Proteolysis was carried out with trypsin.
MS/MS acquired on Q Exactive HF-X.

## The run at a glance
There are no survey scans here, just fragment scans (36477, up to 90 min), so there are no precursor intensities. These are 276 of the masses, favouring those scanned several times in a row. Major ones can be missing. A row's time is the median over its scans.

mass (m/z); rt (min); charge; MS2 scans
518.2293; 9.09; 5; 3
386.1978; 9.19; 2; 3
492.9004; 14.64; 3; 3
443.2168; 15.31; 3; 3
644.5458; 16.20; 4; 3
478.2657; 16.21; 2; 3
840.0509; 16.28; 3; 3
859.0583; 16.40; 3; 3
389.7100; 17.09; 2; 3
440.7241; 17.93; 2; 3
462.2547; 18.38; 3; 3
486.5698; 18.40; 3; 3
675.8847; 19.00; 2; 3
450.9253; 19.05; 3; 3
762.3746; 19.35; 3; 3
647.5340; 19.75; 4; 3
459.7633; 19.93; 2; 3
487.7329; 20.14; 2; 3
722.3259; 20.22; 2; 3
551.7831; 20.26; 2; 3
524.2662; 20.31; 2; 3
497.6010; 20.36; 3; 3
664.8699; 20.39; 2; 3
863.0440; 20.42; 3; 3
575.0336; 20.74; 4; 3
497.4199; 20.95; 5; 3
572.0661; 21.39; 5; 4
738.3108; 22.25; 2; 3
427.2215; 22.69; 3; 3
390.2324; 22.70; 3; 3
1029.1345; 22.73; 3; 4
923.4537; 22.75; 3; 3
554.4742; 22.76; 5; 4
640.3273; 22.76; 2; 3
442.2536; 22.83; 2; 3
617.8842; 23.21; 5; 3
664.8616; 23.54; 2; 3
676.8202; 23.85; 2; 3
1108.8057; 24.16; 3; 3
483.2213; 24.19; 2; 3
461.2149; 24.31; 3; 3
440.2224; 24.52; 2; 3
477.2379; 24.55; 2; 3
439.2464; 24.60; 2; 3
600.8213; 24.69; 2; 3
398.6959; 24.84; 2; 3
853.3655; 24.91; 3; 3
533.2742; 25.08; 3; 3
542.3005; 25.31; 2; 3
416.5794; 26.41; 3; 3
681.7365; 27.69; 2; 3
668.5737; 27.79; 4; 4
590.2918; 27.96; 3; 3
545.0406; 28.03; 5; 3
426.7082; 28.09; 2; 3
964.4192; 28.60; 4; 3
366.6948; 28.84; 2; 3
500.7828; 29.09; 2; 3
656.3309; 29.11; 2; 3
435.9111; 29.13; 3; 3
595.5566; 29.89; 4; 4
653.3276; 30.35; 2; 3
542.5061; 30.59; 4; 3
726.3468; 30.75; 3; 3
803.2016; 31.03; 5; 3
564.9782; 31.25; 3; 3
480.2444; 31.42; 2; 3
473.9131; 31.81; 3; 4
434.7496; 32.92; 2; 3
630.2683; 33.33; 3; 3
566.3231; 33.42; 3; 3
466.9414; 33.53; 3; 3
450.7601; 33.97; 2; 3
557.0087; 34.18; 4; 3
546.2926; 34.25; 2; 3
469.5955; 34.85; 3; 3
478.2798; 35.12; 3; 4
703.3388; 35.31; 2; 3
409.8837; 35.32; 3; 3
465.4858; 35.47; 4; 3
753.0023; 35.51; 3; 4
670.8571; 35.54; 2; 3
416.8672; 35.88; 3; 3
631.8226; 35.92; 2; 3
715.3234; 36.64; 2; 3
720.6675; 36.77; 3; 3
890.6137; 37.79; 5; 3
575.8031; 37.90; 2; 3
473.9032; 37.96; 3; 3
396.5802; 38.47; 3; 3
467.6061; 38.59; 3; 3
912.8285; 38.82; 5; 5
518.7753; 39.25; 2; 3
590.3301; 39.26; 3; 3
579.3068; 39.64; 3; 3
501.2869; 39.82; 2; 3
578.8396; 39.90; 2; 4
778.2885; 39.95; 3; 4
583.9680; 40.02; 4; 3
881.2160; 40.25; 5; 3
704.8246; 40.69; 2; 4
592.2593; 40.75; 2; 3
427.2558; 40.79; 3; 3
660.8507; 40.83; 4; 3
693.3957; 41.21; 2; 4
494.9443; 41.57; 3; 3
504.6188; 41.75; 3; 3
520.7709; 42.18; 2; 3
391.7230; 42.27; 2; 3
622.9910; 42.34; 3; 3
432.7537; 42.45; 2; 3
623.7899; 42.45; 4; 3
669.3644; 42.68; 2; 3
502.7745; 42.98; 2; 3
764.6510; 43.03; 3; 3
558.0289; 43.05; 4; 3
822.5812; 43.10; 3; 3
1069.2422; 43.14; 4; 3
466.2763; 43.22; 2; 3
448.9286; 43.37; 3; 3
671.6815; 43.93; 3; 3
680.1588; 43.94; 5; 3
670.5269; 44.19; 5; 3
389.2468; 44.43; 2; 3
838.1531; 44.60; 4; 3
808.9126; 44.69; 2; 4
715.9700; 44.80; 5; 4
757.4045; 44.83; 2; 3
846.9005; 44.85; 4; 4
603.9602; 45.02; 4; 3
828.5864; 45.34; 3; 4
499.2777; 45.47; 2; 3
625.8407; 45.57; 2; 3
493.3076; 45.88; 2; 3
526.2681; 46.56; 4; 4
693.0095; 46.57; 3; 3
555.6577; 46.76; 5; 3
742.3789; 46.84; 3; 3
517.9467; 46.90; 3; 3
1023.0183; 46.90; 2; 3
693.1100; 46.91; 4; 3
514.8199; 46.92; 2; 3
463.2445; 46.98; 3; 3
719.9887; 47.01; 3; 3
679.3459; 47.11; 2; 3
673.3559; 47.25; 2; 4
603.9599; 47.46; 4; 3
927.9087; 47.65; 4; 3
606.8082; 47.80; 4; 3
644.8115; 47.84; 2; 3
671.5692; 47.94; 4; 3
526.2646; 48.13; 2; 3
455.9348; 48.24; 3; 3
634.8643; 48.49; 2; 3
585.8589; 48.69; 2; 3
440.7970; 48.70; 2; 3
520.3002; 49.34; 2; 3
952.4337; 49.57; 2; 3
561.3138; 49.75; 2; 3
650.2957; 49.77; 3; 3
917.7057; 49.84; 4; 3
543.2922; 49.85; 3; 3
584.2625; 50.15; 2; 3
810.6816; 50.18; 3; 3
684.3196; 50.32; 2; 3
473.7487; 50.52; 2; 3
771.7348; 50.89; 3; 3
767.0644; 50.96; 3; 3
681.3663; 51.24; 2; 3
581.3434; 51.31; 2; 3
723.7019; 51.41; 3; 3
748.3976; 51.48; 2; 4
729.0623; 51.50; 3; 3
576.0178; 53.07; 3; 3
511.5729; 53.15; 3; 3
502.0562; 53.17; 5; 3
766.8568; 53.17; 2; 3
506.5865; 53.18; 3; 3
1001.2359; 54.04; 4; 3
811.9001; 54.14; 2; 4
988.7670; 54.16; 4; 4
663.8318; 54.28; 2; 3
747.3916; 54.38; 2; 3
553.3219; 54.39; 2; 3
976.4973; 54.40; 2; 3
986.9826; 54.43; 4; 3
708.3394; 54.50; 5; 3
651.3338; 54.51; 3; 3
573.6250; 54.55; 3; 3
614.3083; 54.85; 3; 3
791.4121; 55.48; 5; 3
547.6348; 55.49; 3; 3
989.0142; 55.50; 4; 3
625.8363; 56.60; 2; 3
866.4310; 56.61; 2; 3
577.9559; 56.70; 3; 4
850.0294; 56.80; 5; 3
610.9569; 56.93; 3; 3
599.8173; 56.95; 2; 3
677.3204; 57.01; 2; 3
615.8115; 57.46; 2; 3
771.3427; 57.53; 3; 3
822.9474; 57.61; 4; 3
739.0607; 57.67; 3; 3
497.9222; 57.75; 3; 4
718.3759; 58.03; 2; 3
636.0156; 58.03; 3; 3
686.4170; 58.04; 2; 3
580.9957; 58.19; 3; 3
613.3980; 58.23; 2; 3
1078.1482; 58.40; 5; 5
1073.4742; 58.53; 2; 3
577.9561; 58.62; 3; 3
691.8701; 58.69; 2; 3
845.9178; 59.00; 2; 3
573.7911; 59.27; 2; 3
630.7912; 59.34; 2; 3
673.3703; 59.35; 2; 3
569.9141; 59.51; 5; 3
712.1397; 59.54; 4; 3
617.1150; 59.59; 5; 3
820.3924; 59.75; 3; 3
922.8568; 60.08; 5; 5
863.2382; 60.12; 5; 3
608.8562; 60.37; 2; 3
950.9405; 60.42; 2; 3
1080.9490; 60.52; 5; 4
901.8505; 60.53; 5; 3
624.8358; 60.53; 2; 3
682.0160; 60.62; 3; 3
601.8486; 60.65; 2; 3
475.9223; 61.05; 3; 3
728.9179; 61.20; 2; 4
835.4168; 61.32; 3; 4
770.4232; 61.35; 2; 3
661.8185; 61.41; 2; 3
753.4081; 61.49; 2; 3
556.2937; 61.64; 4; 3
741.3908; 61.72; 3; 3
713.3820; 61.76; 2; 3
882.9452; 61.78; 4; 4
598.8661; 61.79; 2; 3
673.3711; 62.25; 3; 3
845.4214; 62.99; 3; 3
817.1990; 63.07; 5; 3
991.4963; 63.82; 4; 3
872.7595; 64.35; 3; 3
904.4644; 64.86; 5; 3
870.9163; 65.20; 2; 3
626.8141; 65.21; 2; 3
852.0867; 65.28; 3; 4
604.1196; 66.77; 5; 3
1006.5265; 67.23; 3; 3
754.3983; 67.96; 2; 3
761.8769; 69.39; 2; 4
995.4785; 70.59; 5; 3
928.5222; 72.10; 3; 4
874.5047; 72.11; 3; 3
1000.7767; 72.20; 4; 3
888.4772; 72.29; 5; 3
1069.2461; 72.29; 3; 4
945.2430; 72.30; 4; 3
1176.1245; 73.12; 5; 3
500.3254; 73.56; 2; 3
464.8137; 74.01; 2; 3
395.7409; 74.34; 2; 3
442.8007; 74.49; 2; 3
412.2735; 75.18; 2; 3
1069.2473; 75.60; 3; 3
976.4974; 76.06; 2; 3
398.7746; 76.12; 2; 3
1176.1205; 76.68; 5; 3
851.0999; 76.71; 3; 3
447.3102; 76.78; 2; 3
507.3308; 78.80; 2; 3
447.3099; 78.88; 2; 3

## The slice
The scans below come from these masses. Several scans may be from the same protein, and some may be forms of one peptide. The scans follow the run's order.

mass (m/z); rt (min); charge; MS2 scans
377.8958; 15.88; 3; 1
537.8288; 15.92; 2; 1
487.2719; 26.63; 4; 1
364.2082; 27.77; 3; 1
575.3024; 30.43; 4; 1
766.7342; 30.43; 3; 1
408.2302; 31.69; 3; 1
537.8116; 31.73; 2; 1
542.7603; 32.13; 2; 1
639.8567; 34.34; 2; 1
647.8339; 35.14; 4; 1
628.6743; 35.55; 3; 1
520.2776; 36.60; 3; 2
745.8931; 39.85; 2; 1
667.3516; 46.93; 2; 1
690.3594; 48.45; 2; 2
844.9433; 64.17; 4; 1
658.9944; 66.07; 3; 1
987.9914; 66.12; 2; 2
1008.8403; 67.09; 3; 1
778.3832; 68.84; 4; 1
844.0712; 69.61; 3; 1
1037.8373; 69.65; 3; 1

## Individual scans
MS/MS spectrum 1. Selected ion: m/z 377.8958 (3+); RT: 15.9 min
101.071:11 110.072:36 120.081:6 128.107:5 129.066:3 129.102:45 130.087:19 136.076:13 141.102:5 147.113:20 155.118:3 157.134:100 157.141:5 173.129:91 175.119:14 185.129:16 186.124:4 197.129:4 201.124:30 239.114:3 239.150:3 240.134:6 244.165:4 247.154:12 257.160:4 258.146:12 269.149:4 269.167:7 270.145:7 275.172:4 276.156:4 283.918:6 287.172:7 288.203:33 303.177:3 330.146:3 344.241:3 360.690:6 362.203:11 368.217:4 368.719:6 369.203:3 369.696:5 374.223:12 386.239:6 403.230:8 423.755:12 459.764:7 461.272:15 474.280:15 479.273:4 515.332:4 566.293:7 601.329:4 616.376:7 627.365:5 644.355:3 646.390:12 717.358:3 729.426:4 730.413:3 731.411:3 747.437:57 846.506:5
Proposed sequence: AITVTK[Carbamidomethyl]VSQK, high
Labelled peaks: immonium Q (101.07), y1-18 (129.10), y1-17 (130.09), y1 (147.11), a2 (157.13), internal TV-28 (173.13), b2 (185.13), internal TV (201.12), y2-18 (257.16), y2-17 (258.15), y2 (275.17), internal TK[Carbamidomethyl] (287.17), y3 (362.20), y6^2 (374.22), internal VTK[Carbamidomethyl] (386.24), y7^2 (423.76), y4 (461.27), y8^2 (474.28), y5 (646.39), y6-18 (729.43), y6-17 (730.41), y6 (747.44), y7 (846.51)

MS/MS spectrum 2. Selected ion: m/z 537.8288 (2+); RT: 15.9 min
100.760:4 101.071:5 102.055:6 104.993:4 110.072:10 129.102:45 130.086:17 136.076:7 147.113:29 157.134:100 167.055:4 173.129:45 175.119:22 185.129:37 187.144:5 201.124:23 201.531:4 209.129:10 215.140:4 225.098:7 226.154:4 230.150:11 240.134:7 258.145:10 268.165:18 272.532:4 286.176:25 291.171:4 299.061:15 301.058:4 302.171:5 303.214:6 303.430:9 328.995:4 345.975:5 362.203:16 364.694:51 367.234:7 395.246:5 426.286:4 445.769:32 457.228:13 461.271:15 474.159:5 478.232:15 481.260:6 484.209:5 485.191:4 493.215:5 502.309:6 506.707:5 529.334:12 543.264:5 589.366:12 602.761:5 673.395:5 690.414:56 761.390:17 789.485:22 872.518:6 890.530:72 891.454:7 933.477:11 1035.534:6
Against scan 1, the neutral mass is about 57.02 Da lighter. The peaks in common include scan 1's b2, y1, y3 and y4. Shifted by that mass, divided by the ion's charge: that scan's y5 to 589.37, y6 to 690.41, y7 to 789.49, y7^2 to 395.25, y8^2 to 445.77.
Proposed sequence: AITVTKVSQK, very high
Labelled peaks: immonium Q (101.07), y1-18 (129.10), y1-17 (130.09), y1 (147.11), a2 (157.13), internal TV-28 (173.13), b2 (185.13), internal IT-28 (187.14), internal TV (201.12), internal IT (215.14), internal TK (230.15), y2-17 (258.15), b3-18 (268.17), b3 (286.18), internal TVT (302.17), y3 (362.20), b4-18 (367.23), y7^2 (395.25), y8^2 (445.77), y4 (461.27), y9^2 (502.31), y5 (589.37), y6 (690.41), y7 (789.49), y8-18 (872.52), y8 (890.53)

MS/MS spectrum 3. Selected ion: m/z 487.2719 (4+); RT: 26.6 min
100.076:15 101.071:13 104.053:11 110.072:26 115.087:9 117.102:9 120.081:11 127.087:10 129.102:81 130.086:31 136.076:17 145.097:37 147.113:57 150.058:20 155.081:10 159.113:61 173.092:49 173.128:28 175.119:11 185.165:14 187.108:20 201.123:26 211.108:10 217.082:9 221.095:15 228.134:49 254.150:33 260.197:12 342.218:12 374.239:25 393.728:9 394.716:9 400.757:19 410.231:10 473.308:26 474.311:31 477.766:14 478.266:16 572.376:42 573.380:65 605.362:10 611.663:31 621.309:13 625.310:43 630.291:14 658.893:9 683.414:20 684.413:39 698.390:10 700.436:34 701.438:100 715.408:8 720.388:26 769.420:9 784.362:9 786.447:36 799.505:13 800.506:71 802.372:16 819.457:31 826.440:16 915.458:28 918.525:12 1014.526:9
Proposed sequence: ISEYHLTALVVDKDSKK, very high
Labelled peaks: immonium H (110.07), y1-18 (129.10), y1-17 (130.09), immonium Y (136.08), y1 (147.11), a2 (173.13), b2 (201.12), y7^2 (410.23), y5 (605.36), y16^3 (611.66), b5 (630.29), y12^2 (658.89), y6 (720.39), y7 (819.46), b8 (915.46), y8 (918.53)
Probable second peptide in the scan: ATVQVVGGLK (2+, m/z 486.30): b2 (173.09), y2 (260.20), y4 (374.24), y5 (473.31), y6 (572.38), y7 (700.44), y8 (799.51)

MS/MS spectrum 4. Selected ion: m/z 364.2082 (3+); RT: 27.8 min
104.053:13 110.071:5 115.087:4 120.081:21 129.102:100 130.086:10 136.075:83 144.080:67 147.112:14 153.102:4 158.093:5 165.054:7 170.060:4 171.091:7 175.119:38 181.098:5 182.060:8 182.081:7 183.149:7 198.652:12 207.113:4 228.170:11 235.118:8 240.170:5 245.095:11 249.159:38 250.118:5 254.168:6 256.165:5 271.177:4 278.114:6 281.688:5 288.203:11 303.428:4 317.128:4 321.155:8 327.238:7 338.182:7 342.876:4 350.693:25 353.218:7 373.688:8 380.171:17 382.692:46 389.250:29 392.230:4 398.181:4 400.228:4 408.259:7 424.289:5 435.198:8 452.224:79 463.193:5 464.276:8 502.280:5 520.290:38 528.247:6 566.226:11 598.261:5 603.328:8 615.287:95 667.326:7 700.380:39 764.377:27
Proposed sequence: VKVPM[Oxidation]MTLR, very high
Labelled peaks: immonium M (104.05), y1-17 (158.09), y1 (175.12), b2 (228.17), y2-17 (271.18), y2 (288.20), b3 (327.24), precursor-64^3 (342.88), y6-64^2 (350.69), y6-18^2 (373.69), y6^2 (382.69), y3 (389.25), b4 (424.29), y4-18 (502.28), y4 (520.29), y5-64 (603.33), y5 (667.33), y6-64 (700.38), y6 (764.38)

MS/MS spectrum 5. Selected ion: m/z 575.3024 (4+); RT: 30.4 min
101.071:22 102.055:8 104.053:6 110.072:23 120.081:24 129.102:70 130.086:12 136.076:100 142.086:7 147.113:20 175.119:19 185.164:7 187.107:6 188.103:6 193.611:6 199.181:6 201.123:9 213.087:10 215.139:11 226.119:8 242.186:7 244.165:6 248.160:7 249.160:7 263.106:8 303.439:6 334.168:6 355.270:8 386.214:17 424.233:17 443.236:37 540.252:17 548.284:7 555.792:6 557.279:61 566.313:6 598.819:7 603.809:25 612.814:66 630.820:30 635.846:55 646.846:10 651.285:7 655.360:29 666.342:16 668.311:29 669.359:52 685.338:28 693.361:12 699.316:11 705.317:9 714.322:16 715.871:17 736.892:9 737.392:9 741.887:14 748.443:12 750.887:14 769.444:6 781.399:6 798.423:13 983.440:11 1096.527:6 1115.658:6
Proposed sequence: KLISVDTEHSNIYLQNGPNR, very high
Labelled peaks: immonium Q (101.07), immonium E (102.06), immonium H (110.07), immonium Y (136.08), y1 (175.12), internal SV (187.11), y3^2 (193.61), internal IS (201.12), b2 (242.19), b3 (355.27), y3 (386.21), y4 (443.24), y5-17 (540.25), b10^2 (555.79), y5 (557.28), b11-18^2 (603.81), b11^2 (612.81), y6-17 (668.31), b12^2 (669.36), y6 (685.34), b13-18^2 (741.89), b13^2 (750.89), y7-17 (781.40), y7 (798.42)

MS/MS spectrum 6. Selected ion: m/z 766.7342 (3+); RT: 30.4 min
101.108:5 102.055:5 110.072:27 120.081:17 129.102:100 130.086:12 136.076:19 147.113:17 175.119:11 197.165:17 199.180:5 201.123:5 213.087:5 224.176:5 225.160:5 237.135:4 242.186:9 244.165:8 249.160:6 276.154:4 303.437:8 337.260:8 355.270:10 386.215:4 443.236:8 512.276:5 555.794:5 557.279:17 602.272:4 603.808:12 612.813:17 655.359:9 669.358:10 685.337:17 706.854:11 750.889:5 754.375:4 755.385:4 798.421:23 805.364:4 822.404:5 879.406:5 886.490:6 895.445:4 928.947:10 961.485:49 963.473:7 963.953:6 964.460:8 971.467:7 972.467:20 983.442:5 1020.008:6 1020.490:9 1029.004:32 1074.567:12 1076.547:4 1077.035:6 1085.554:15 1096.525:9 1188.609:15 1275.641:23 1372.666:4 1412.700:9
Same neutral mass as scan 5, at another charge and at about the same time. The peaks in common include scan 5's b12^2, b13^2, y1, y3, y4, y5, y6 and y7.
Proposed sequence: KLISVDTEHSNIYLQNGPNR, very high
Labelled peaks: a1 (101.11), immonium E (102.06), immonium H (110.07), immonium Y (136.08), y1 (175.12), internal IS (201.12), b2-18 (224.18), b2-17 (225.16), b2 (242.19), b3-18 (337.26), b3 (355.27), y3 (386.22), y4 (443.24), b9^2 (512.28), b10^2 (555.79), y5 (557.28), b11-18^2 (603.81), b11^2 (612.81), b12^2 (669.36), y6 (685.34), y12^2 (706.85), b13^2 (750.89), y7 (798.42), y15^2 (879.41), b8 (886.49), y16^2 (928.95), y8 (961.49), y17-17^2 (963.95), y17-17^2 iso1 (964.46), y17^2 (972.47), y18-18^2 (1020.01), y18-17^2 (1020.49), y18^2 (1029.00), y9 (1074.57), y19-18^2 (1076.55), y19-17^2 (1077.04), y19^2 (1085.55), y10 (1188.61), y11 (1275.64), y12 (1412.70)

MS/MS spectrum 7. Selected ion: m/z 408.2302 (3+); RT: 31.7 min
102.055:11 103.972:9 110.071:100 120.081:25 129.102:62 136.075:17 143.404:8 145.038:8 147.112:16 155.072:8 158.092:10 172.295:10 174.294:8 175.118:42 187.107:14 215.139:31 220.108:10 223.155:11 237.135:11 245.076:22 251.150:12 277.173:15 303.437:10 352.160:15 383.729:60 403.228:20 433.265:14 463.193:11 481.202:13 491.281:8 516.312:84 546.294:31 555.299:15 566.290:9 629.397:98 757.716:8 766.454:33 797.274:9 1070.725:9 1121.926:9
Proposed sequence: IEDVHLLVER, very high
Labelled peaks: immonium E (102.06), immonium H (110.07), y1-17 (158.09), y1 (175.12), a2 (215.14), internal HL-28 (223.16), internal VH (237.14), internal ED (245.08), internal HL (251.15), internal DVH (352.16), y6^2 (383.73), y3 (403.23), y7^2 (433.27), internal EDVH (481.20), y4 (516.31), y9-18^2 (546.29), y9^2 (555.30), y5 (629.40), y6 (766.45)

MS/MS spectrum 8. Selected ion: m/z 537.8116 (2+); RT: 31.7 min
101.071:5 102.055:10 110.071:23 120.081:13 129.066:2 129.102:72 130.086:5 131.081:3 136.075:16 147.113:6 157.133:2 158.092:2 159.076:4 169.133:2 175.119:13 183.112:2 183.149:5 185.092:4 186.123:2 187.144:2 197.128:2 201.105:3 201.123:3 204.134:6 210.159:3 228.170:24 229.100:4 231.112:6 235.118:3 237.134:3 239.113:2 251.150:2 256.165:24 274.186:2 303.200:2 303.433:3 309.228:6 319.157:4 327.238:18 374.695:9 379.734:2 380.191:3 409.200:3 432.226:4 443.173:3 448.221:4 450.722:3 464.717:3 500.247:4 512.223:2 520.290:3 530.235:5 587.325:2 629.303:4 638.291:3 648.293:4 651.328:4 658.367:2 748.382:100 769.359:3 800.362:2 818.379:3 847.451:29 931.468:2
Compared with scan 4, the neutral mass is about 15.99 Da lighter. The peaks in common include that scan's b2, b3, y1 and y4. Shifted by that mass, divided by the ion's charge: that scan's y5 to 651.33, y6 to 748.38, y6^2 to 374.70.
Proposed sequence: VKVPMMTLR, very high
Labelled peaks: y1-17 (158.09), internal VP-28 (169.13), y1 (175.12), internal VP (197.13), internal PM-28 (201.11), b4-17^2 (204.13), b2-18 (210.16), b2 (228.17), internal PM (229.10), b3-18 (309.23), b3 (327.24), y6^2 (374.70), y4 (520.29), y5 (651.33), y6 (748.38), y7 (847.45)

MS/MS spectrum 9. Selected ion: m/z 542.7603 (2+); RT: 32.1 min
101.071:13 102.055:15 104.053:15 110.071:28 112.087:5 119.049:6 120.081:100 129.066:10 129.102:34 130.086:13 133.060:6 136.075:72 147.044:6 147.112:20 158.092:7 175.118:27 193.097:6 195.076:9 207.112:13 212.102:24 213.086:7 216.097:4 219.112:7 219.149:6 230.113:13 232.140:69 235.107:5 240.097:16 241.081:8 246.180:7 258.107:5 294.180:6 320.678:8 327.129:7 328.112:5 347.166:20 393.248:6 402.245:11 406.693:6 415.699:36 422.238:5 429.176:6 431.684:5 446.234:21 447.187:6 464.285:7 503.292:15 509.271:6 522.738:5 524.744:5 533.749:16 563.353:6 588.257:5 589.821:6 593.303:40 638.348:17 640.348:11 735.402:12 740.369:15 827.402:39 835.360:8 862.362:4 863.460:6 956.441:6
Proposed sequence: QESFFVDGR, high
Labelled peaks: a1 (101.07), immonium E (102.06), immonium R-17 (112.09), immonium F (120.08), y1-17 (158.09), y1 (175.12), internal SF-28 (207.11), a2 (230.11), y2 (232.14), internal SF (235.11), b2-18 (240.10), b2-17 (241.08), b2 (258.11), b3-18 (327.13), b3-17 (328.11), y3 (347.17), y4 (446.23), precursor-18^2 (533.75), y5 (593.30), y6 (740.37), y7 (827.40), b7-18 (835.36), y8 (956.44)

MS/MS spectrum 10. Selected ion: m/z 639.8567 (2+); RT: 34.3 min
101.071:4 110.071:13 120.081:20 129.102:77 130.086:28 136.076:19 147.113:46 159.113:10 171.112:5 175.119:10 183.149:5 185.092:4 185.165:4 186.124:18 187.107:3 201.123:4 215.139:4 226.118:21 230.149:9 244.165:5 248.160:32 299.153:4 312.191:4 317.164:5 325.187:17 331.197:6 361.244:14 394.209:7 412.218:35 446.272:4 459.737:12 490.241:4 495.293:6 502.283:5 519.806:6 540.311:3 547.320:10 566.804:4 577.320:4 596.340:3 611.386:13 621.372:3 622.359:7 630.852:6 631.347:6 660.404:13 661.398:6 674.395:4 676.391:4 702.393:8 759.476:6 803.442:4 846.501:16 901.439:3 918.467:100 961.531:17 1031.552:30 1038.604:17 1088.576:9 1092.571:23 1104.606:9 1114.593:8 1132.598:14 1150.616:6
Proposed sequence: GKMDSVITALSR selected as M+1, high
Labelled peaks: y1 (175.12), b2 (186.12), b3-18 (299.15), b3 (317.16), y4 (446.27), y5 (547.32), y6 (660.40), y7 (759.48), y8 (846.50), y9 (961.53), y10 (1092.57)

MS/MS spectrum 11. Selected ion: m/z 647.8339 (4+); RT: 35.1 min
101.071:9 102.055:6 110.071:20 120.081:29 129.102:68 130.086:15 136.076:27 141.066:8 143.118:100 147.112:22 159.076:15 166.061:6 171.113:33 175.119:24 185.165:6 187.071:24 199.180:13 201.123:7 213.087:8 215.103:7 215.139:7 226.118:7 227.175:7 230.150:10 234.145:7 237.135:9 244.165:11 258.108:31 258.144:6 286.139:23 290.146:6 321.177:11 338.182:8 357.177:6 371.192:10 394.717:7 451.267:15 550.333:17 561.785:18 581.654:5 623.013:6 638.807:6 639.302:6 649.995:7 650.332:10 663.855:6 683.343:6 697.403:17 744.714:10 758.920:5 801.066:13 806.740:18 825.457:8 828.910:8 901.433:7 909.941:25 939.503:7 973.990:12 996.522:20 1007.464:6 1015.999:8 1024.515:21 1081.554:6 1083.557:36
Proposed sequence: AVDAALTKYNSENKSGNQFVLYR, very high
Labelled peaks: immonium Q (101.07), immonium E (102.06), immonium F (120.08), immonium Y (136.08), a2 (143.12), internal DA-28 (159.08), b2 (171.11), y1 (175.12), internal DA (187.07), internal VD (215.10), internal LT (215.14), internal TK (230.15), internal DAA (258.11), a3 (258.14), b3 (286.14), y2 (338.18), b4 (357.18), internal DAAL (371.19), y3 (451.27), y4 (550.33), y17^3 (683.34), y5 (697.40), y19^3 (744.71), y21^3 (806.74), y6 (825.46), y15-17^2 (901.43), y15^2 (909.94), y7 (939.50), y16^2 (973.99), y8 (996.52), y17-17^2 (1016.00), y17^2 (1024.52), y9 (1083.56)

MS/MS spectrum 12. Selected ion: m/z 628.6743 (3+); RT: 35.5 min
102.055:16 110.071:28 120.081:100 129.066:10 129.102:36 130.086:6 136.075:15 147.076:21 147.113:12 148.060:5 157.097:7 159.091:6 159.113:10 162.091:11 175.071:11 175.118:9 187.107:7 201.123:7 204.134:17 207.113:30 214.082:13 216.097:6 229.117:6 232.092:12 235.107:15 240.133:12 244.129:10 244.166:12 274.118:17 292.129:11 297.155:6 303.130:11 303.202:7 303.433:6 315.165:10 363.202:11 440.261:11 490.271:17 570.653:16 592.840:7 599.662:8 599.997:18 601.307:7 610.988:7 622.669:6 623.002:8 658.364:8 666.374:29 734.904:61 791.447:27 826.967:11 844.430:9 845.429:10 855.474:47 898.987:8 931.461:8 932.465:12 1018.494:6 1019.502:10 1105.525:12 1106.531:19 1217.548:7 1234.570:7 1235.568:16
Proposed sequence: SSGALHFLGRVSRPLSAE, high
Labelled peaks: immonium E (102.06), immonium H (110.07), immonium F (120.08), internal GA (129.07), a2 (147.08), y1 (148.06), internal VS-28 (159.11), b2 (175.07), internal VS (187.11), internal LS (201.12), b3-18 (214.08), internal SGA (216.10), b3 (232.09), b4 (303.13), internal VSRP (440.26), y16^3 (570.65), y11^2 (592.84), y17^3 (599.66), precursor-18^3 (622.67), precursor-17^3 (623.00), y12^2 (666.37), y13^2 (734.90), y14^2 (791.45), y15^2 (826.97), y16^2 (855.47), y17^2 (898.99)

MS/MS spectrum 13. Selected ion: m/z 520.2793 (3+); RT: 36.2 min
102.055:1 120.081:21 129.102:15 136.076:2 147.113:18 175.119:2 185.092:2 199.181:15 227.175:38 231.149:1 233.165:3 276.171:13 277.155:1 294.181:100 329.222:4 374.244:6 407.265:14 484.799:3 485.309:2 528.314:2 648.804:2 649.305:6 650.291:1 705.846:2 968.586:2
Proposed sequence: DPSGFSPEVQKIVR, low
Labelled peaks: immonium E (102.06), immonium F (120.08), y1 (175.12), a2 (185.09), y8^2 (484.80), y9^2 (528.31), y8 (968.59)

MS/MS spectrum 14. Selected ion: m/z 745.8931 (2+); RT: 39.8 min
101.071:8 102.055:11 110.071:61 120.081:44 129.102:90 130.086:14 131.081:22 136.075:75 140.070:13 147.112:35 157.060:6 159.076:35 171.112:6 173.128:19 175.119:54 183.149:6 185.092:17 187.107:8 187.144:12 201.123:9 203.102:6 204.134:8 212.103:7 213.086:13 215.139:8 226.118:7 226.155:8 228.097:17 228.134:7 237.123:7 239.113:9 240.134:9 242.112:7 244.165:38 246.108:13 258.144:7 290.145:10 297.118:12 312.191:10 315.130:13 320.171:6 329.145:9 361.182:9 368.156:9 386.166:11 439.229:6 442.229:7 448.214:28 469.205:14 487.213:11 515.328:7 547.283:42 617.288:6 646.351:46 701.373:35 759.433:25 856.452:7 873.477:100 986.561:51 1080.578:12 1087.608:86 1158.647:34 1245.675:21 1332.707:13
Proposed sequence: SASSATINLVVSADR, very high
Labelled peaks: a2 (131.08), b2 (159.08), y1 (175.12), internal VS (187.11), internal TI-28 (187.14), internal TI (215.14), b3-18 (228.10), internal IN (228.13), internal VSA-18 (240.13), b3 (246.11), internal VSA (258.14), y2 (290.15), b4-18 (315.13), y3 (361.18), b5-18 (386.17), y4 (448.21), b6-18 (487.21), y5 (547.28), y6 (646.35), y7 (759.43), y8-17 (856.45), y8 (873.48), y9 (986.56), y10 (1087.61), y11 (1158.65), y12 (1245.68), y13 (1332.71)

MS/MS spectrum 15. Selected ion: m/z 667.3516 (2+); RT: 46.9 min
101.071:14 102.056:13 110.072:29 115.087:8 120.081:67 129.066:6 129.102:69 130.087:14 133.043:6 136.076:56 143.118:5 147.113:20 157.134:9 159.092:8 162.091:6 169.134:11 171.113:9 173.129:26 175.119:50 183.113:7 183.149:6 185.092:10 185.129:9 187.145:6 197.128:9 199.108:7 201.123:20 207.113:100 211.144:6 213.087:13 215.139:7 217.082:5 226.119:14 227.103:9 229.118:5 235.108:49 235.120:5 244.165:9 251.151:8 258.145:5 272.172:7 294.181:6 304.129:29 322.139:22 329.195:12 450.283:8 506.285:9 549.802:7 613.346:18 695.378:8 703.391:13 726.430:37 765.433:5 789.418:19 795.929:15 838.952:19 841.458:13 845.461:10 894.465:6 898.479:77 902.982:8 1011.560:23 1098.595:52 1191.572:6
Proposed sequence: SFSLGDIYFKR selected as M+1, very high
Labelled peaks: immonium F (120.08), immonium Y (136.08), internal LG-28 (143.12), internal LG (171.11), internal SL-28 (173.13), y1 (175.12), internal SL-18 (183.11), internal SL (201.12), a2 (207.11), internal DI (229.12), b2 (235.11), internal SLG (258.15), b3-18 (304.13), b3 (322.14), y3 (450.28), y8^2 (506.29), y9^2 (549.80), y4 (613.35), y5 (726.43), y6 (841.46), y7 (898.48), y8 (1011.56), y9 (1098.60)

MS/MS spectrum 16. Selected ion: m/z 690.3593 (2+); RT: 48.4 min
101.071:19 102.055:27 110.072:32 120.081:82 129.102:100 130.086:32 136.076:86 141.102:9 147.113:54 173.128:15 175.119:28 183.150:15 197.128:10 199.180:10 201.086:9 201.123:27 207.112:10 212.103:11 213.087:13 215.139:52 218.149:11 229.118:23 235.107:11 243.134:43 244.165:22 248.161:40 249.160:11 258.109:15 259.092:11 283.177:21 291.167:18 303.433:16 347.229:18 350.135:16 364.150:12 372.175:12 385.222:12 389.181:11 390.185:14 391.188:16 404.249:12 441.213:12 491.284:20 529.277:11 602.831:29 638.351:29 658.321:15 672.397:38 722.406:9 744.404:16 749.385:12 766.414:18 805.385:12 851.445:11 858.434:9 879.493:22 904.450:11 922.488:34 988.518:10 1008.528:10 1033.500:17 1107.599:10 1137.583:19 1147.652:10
Proposed sequence: LEEELQFSLGSK, very high
Labelled peaks: immonium Q (101.07), immonium E (102.06), immonium F (120.08), y1-18 (129.10), y1-17 (130.09), y1 (147.11), a2 (215.14), b2 (243.13), y3 (291.17), b3 (372.18), y4 (404.25), y5 (491.28), y6 (638.35), y7-17 (749.39), y7 (766.41), y8 (879.49), y9 (1008.53), y10 (1137.58)

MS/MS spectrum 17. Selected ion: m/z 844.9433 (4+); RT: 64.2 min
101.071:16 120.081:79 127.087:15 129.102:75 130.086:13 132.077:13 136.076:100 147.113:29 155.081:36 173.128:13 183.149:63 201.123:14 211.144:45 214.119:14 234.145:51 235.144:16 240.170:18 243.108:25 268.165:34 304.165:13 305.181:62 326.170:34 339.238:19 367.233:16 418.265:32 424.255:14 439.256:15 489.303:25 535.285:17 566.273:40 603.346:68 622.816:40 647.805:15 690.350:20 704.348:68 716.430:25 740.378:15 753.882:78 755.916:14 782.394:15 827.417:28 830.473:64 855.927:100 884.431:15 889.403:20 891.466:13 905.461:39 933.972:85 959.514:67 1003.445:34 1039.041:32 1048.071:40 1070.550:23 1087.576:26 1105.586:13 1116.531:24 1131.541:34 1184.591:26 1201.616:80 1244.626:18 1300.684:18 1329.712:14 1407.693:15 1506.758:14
Proposed sequence: KNPREDYLDIYVFGVGPLVNQENINALASK, very high
Labelled peaks: immonium Q (101.07), immonium F (120.08), internal GP-28 (127.09), y1-18 (129.10), y1-17 (130.09), immonium Y (136.08), y1 (147.11), internal GP (155.08), internal PL-28 (183.15), y4-17^2 (201.12), internal PL (211.14), internal VN (214.12), y2 (234.15), internal NQ (243.11), internal GPL (268.17), b5-18^2 (304.17), y3 (305.18), internal VGPL (367.23), y4 (418.27), internal PLVN (424.26), y5 (489.30), y10-18^2 (535.29), b9^2 (566.27), y6 (603.35), b10^2 (622.82), b11^2 (704.35), y7 (716.43), b12^2 (753.88), y14^2 (755.92), b13^2 (827.42), y8 (830.47), b14^2 (855.93), b15^2 (905.46), b16^2 (933.97), y9 (959.51), b18^2 (1039.04), y10-17 (1070.55), y10 (1087.58), b9 (1131.54), y11-17 (1184.59), y11 (1201.62), b10 (1244.63), y12 (1300.68), b11 (1407.69), b12 (1506.76)

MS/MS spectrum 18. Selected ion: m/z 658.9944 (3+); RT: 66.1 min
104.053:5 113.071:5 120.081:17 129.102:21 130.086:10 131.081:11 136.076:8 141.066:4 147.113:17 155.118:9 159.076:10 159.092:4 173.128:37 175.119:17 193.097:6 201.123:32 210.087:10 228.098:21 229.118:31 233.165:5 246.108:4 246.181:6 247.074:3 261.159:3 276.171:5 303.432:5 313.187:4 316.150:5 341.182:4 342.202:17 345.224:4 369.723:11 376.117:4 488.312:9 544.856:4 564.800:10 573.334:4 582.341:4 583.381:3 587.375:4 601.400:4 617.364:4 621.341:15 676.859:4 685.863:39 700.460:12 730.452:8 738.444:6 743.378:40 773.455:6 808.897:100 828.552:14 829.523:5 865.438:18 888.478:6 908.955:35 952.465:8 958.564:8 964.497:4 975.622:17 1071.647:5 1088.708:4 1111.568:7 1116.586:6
Proposed sequence: ASSIMDELFQDRFFLR, very high
Labelled peaks: immonium M (104.05), immonium F (120.08), a2 (131.08), b2-18 (141.07), b2 (159.08), internal SI-28 (173.13), y1 (175.12), internal SI (201.12), b3-18 (228.10), internal LF-28 (233.17), b3 (246.11), internal MD (247.07), internal LF (261.16), b4-18 (341.18), y5^2 (369.72), internal MDE (376.12), y8^2 (564.80), y4 (582.34), y9^2 (621.34), y10-18^2 (676.86), y10^2 (685.86), y5 (738.44), y11^2 (743.38), y12^2 (808.90), y13^2 (865.44), y14^2 (908.96), y15^2 (952.47), y7-17 (964.50), y8-17 (1111.57)

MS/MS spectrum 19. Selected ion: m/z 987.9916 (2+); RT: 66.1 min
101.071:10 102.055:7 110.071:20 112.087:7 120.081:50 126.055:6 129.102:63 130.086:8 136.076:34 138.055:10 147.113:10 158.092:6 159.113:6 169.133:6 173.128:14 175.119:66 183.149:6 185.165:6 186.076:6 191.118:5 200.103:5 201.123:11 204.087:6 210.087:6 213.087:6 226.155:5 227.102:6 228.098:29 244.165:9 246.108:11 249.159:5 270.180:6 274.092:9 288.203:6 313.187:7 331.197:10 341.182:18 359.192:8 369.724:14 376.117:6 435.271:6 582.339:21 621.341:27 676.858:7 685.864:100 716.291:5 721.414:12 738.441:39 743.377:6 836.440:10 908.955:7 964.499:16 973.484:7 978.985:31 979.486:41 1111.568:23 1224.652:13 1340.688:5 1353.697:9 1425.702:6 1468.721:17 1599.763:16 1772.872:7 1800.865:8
Same neutral mass as scan 18, at another charge and at about the same time. The peaks in common include that scan's b3, y1, y4, y5, y9^2, y10^2, y11^2 and y14^2.
Proposed sequence: ASSIMDELFQDRFFLR, very high
Labelled peaks: immonium Q (101.07), immonium E (102.06), immonium R-17 (112.09), immonium F (120.08), y1-17 (158.09), internal SI-28 (173.13), y1 (175.12), internal SI (201.12), b3-18 (228.10), b3 (246.11), y2 (288.20), a4 (331.20), b4-18 (341.18), b4 (359.19), internal MDE (376.12), y3 (435.27), y4 (582.34), y9^2 (621.34), y10-18^2 (676.86), y10^2 (685.86), b7-18 (716.29), y5-17 (721.41), y5 (738.44), y11^2 (743.38), y6-17 (836.44), y14^2 (908.96), y7-17 (964.50), precursor-18^2 (978.99), precursor-18^2 iso1 (979.49), y8-17 (1111.57), y9-17 (1224.65), y10-17 (1353.70), y11-17 (1468.72), y12-17 (1599.76), a15 (1772.87), b15 (1800.87)

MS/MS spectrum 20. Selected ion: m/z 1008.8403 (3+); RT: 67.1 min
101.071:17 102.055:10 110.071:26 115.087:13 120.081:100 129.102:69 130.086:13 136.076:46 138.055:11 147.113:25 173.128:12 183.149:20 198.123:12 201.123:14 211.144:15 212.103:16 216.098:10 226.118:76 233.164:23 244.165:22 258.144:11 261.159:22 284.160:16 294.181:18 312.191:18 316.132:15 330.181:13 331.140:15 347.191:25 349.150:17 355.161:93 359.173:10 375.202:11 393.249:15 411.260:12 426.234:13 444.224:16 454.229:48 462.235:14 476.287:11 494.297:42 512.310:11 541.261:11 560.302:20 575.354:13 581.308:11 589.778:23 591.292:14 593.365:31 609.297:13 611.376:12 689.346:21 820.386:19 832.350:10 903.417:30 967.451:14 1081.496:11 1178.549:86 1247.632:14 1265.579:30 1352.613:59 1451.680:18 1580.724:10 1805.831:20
Proposed sequence: LFNSFPITVTVPQEVSSPNFMENVAEK, very high
Labelled peaks: immonium Q (101.07), immonium E (102.06), immonium F (120.08), y1-18 (129.10), y1-17 (130.09), y1 (147.11), internal TV-28 (173.13), internal PI-28 (183.15), internal PQ-28 (198.12), internal TV (201.12), internal PI (211.14), internal PN (212.10), internal PQ (226.12), a2 (233.16), y2-18 (258.14), b2 (261.16), internal PIT-18 (294.18), internal PIT (312.19), internal FNS-18 (331.14), y3 (347.19), internal FNS (349.15), internal PQE (355.16), internal PNF (359.17), b3 (375.20), internal PITV (411.26), internal TVPQ (426.23), b4-18 (444.22), internal VPQE (454.23), b4 (462.24), internal PITVT (512.31), internal PQEVS (541.26), y5 (560.30), a5 (581.31), y10^2 (589.78), b5-18 (591.29), b5 (609.30), internal PITVTV (611.38), y6 (689.35), y7 (820.39), y16^2 (903.42), y8 (967.45), y9 (1081.50), y10 (1178.55), y11 (1265.58), y12 (1352.61), y13 (1451.68), y14 (1580.72), y16 (1805.83)

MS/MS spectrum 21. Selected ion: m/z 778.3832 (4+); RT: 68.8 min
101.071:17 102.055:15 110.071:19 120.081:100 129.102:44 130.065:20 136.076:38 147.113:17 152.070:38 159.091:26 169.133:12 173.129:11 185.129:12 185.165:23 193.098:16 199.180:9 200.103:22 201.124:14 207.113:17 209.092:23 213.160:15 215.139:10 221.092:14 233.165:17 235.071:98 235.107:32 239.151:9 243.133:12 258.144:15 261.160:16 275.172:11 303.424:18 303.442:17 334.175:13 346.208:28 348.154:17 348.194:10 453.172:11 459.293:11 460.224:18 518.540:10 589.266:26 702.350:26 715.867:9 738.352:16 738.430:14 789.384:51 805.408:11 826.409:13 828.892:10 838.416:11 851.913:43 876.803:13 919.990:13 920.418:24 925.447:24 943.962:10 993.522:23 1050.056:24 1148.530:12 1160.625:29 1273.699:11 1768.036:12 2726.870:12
Proposed sequence: FPLYNLGFGHDVDLNFLEVMSLENNGR, high
Labelled peaks: immonium E (102.06), immonium H (110.07), immonium F (120.08), immonium Y (136.08), y4 (460.22), y5 (589.27), y6 (702.35), b13^2 (738.35), y7 (789.38), b15^2 (851.91), y8 (920.42), b16^2 (925.45), y10 (1148.53)

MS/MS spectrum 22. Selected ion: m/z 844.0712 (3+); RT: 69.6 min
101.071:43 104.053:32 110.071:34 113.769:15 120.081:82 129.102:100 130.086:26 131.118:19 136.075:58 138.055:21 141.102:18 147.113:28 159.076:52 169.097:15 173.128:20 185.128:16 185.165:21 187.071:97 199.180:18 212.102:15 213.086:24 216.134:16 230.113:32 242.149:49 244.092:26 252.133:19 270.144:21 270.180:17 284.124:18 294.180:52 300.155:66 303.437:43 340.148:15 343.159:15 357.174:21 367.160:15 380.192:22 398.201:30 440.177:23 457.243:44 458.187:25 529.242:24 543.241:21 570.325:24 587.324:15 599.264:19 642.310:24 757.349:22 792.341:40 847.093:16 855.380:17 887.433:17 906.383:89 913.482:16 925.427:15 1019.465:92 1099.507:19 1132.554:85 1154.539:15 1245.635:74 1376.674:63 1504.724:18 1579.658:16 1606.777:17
Proposed sequence: DALQDVDPATQMLLLNC[Cysteinyl]LYFK, high
Labelled peaks: immonium Q (101.07), immonium M (104.05), immonium F (120.08), y1-18 (129.10), y1-17 (130.09), immonium Y (136.08), internal PA-28 (141.10), y1 (147.11), a2 (159.08), internal PA (169.10), internal AL (185.13), b2 (187.07), internal TQ-18 (212.10), internal DP (213.09), internal TQ (230.11), internal LQ (242.15), internal QD (244.09), internal PAT-18 (252.13), internal PAT (270.14), internal DPA (284.12), y2 (294.18), b3 (300.16), internal QDV (343.16), internal LQD (357.17), internal PATQ (398.20), y3 (457.24), internal QDVD (458.19), internal PATQM (529.24), b5 (543.24), y4 (570.33), b6 (642.31), y5 (792.34), y14^2 (887.43), y6 (906.38), b9 (925.43), y7 (1019.47), y8 (1132.55), b11 (1154.54), y9 (1245.64), y10 (1376.67), y11 (1504.72)

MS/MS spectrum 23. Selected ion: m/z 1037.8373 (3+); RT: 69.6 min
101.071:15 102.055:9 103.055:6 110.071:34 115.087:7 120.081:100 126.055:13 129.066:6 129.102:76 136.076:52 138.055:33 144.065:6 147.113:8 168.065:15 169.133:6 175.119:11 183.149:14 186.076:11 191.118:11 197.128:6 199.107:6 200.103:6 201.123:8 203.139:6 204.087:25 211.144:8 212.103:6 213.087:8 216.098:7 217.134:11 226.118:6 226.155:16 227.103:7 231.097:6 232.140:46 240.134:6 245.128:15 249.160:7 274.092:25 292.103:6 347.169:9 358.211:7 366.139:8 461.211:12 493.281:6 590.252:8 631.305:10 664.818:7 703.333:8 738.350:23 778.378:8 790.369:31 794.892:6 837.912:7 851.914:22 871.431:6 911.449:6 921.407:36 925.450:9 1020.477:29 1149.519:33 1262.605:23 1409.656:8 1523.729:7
Compared with scan 21, this peptide measures about 0.99 Da heavier. Shared peaks include that scan's b13^2, b15^2 and b16^2. Moved by the same mass: scan 21's y4 to 461.21, y5 to 590.25, y6 to 703.33, y7 to 790.37, y8 to 921.41.
Proposed sequence: FPLYNLGFGHDVDLNFLEVMSLENN[Deamidated]GR, very high
Labelled peaks: immonium E (102.06), immonium H (110.07), immonium F (120.08), immonium Y (136.08), y1 (175.12), internal PL-28 (183.15), internal SL (201.12), internal PL (211.14), a2 (217.13), y2 (232.14), b2 (245.13), y3 (347.17), b3 (358.21), y4 (461.21), y5 (590.25), b11^2 (631.31), y6 (703.33), b13^2 (738.35), y7 (790.37), b14^2 (794.89), b15^2 (851.91), y8 (921.41), b16^2 (925.45), y9 (1020.48), y10 (1149.52), y11 (1262.61)

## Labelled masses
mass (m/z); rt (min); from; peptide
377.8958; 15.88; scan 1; AITVTK[Carbamidomethyl]VSQK
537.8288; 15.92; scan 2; AITVTKVSQK
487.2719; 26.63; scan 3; ISEYHLTALVVDKDSKK
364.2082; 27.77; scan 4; VKVPM[Oxidation]MTLR
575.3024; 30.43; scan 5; KLISVDTEHSNIYLQNGPNR
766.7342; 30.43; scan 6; KLISVDTEHSNIYLQNGPNR
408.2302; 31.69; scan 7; IEDVHLLVER
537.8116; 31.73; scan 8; VKVPMMTLR
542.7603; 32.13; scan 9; QESFFVDGR
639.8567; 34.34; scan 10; GKMDSVITALSR selected as M+1
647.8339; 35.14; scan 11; AVDAALTKYNSENKSGNQFVLYR
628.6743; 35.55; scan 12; SSGALHFLGRVSRPLSAE
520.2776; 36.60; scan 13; DPSGFSPEVQKIVR (uncertain)
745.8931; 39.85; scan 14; SASSATINLVVSADR
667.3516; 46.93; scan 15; SFSLGDIYFKR selected as M+1
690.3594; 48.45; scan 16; LEEELQFSLGSK
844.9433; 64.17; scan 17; KNPREDYLDIYVFGVGPLVNQENINALASK
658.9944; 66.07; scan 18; ASSIMDELFQDRFFLR
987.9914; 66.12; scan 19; ASSIMDELFQDRFFLR
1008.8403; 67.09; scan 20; LFNSFPITVTVPQEVSSPNFMENVAEK
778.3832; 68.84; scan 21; FPLYNLGFGHDVDLNFLEVMSLENNGR
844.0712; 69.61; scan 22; DALQDVDPATQMLLLNC[Cysteinyl]LYFK
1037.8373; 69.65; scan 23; FPLYNLGFGHDVDLNFLEVMSLENN[Deamidated]GR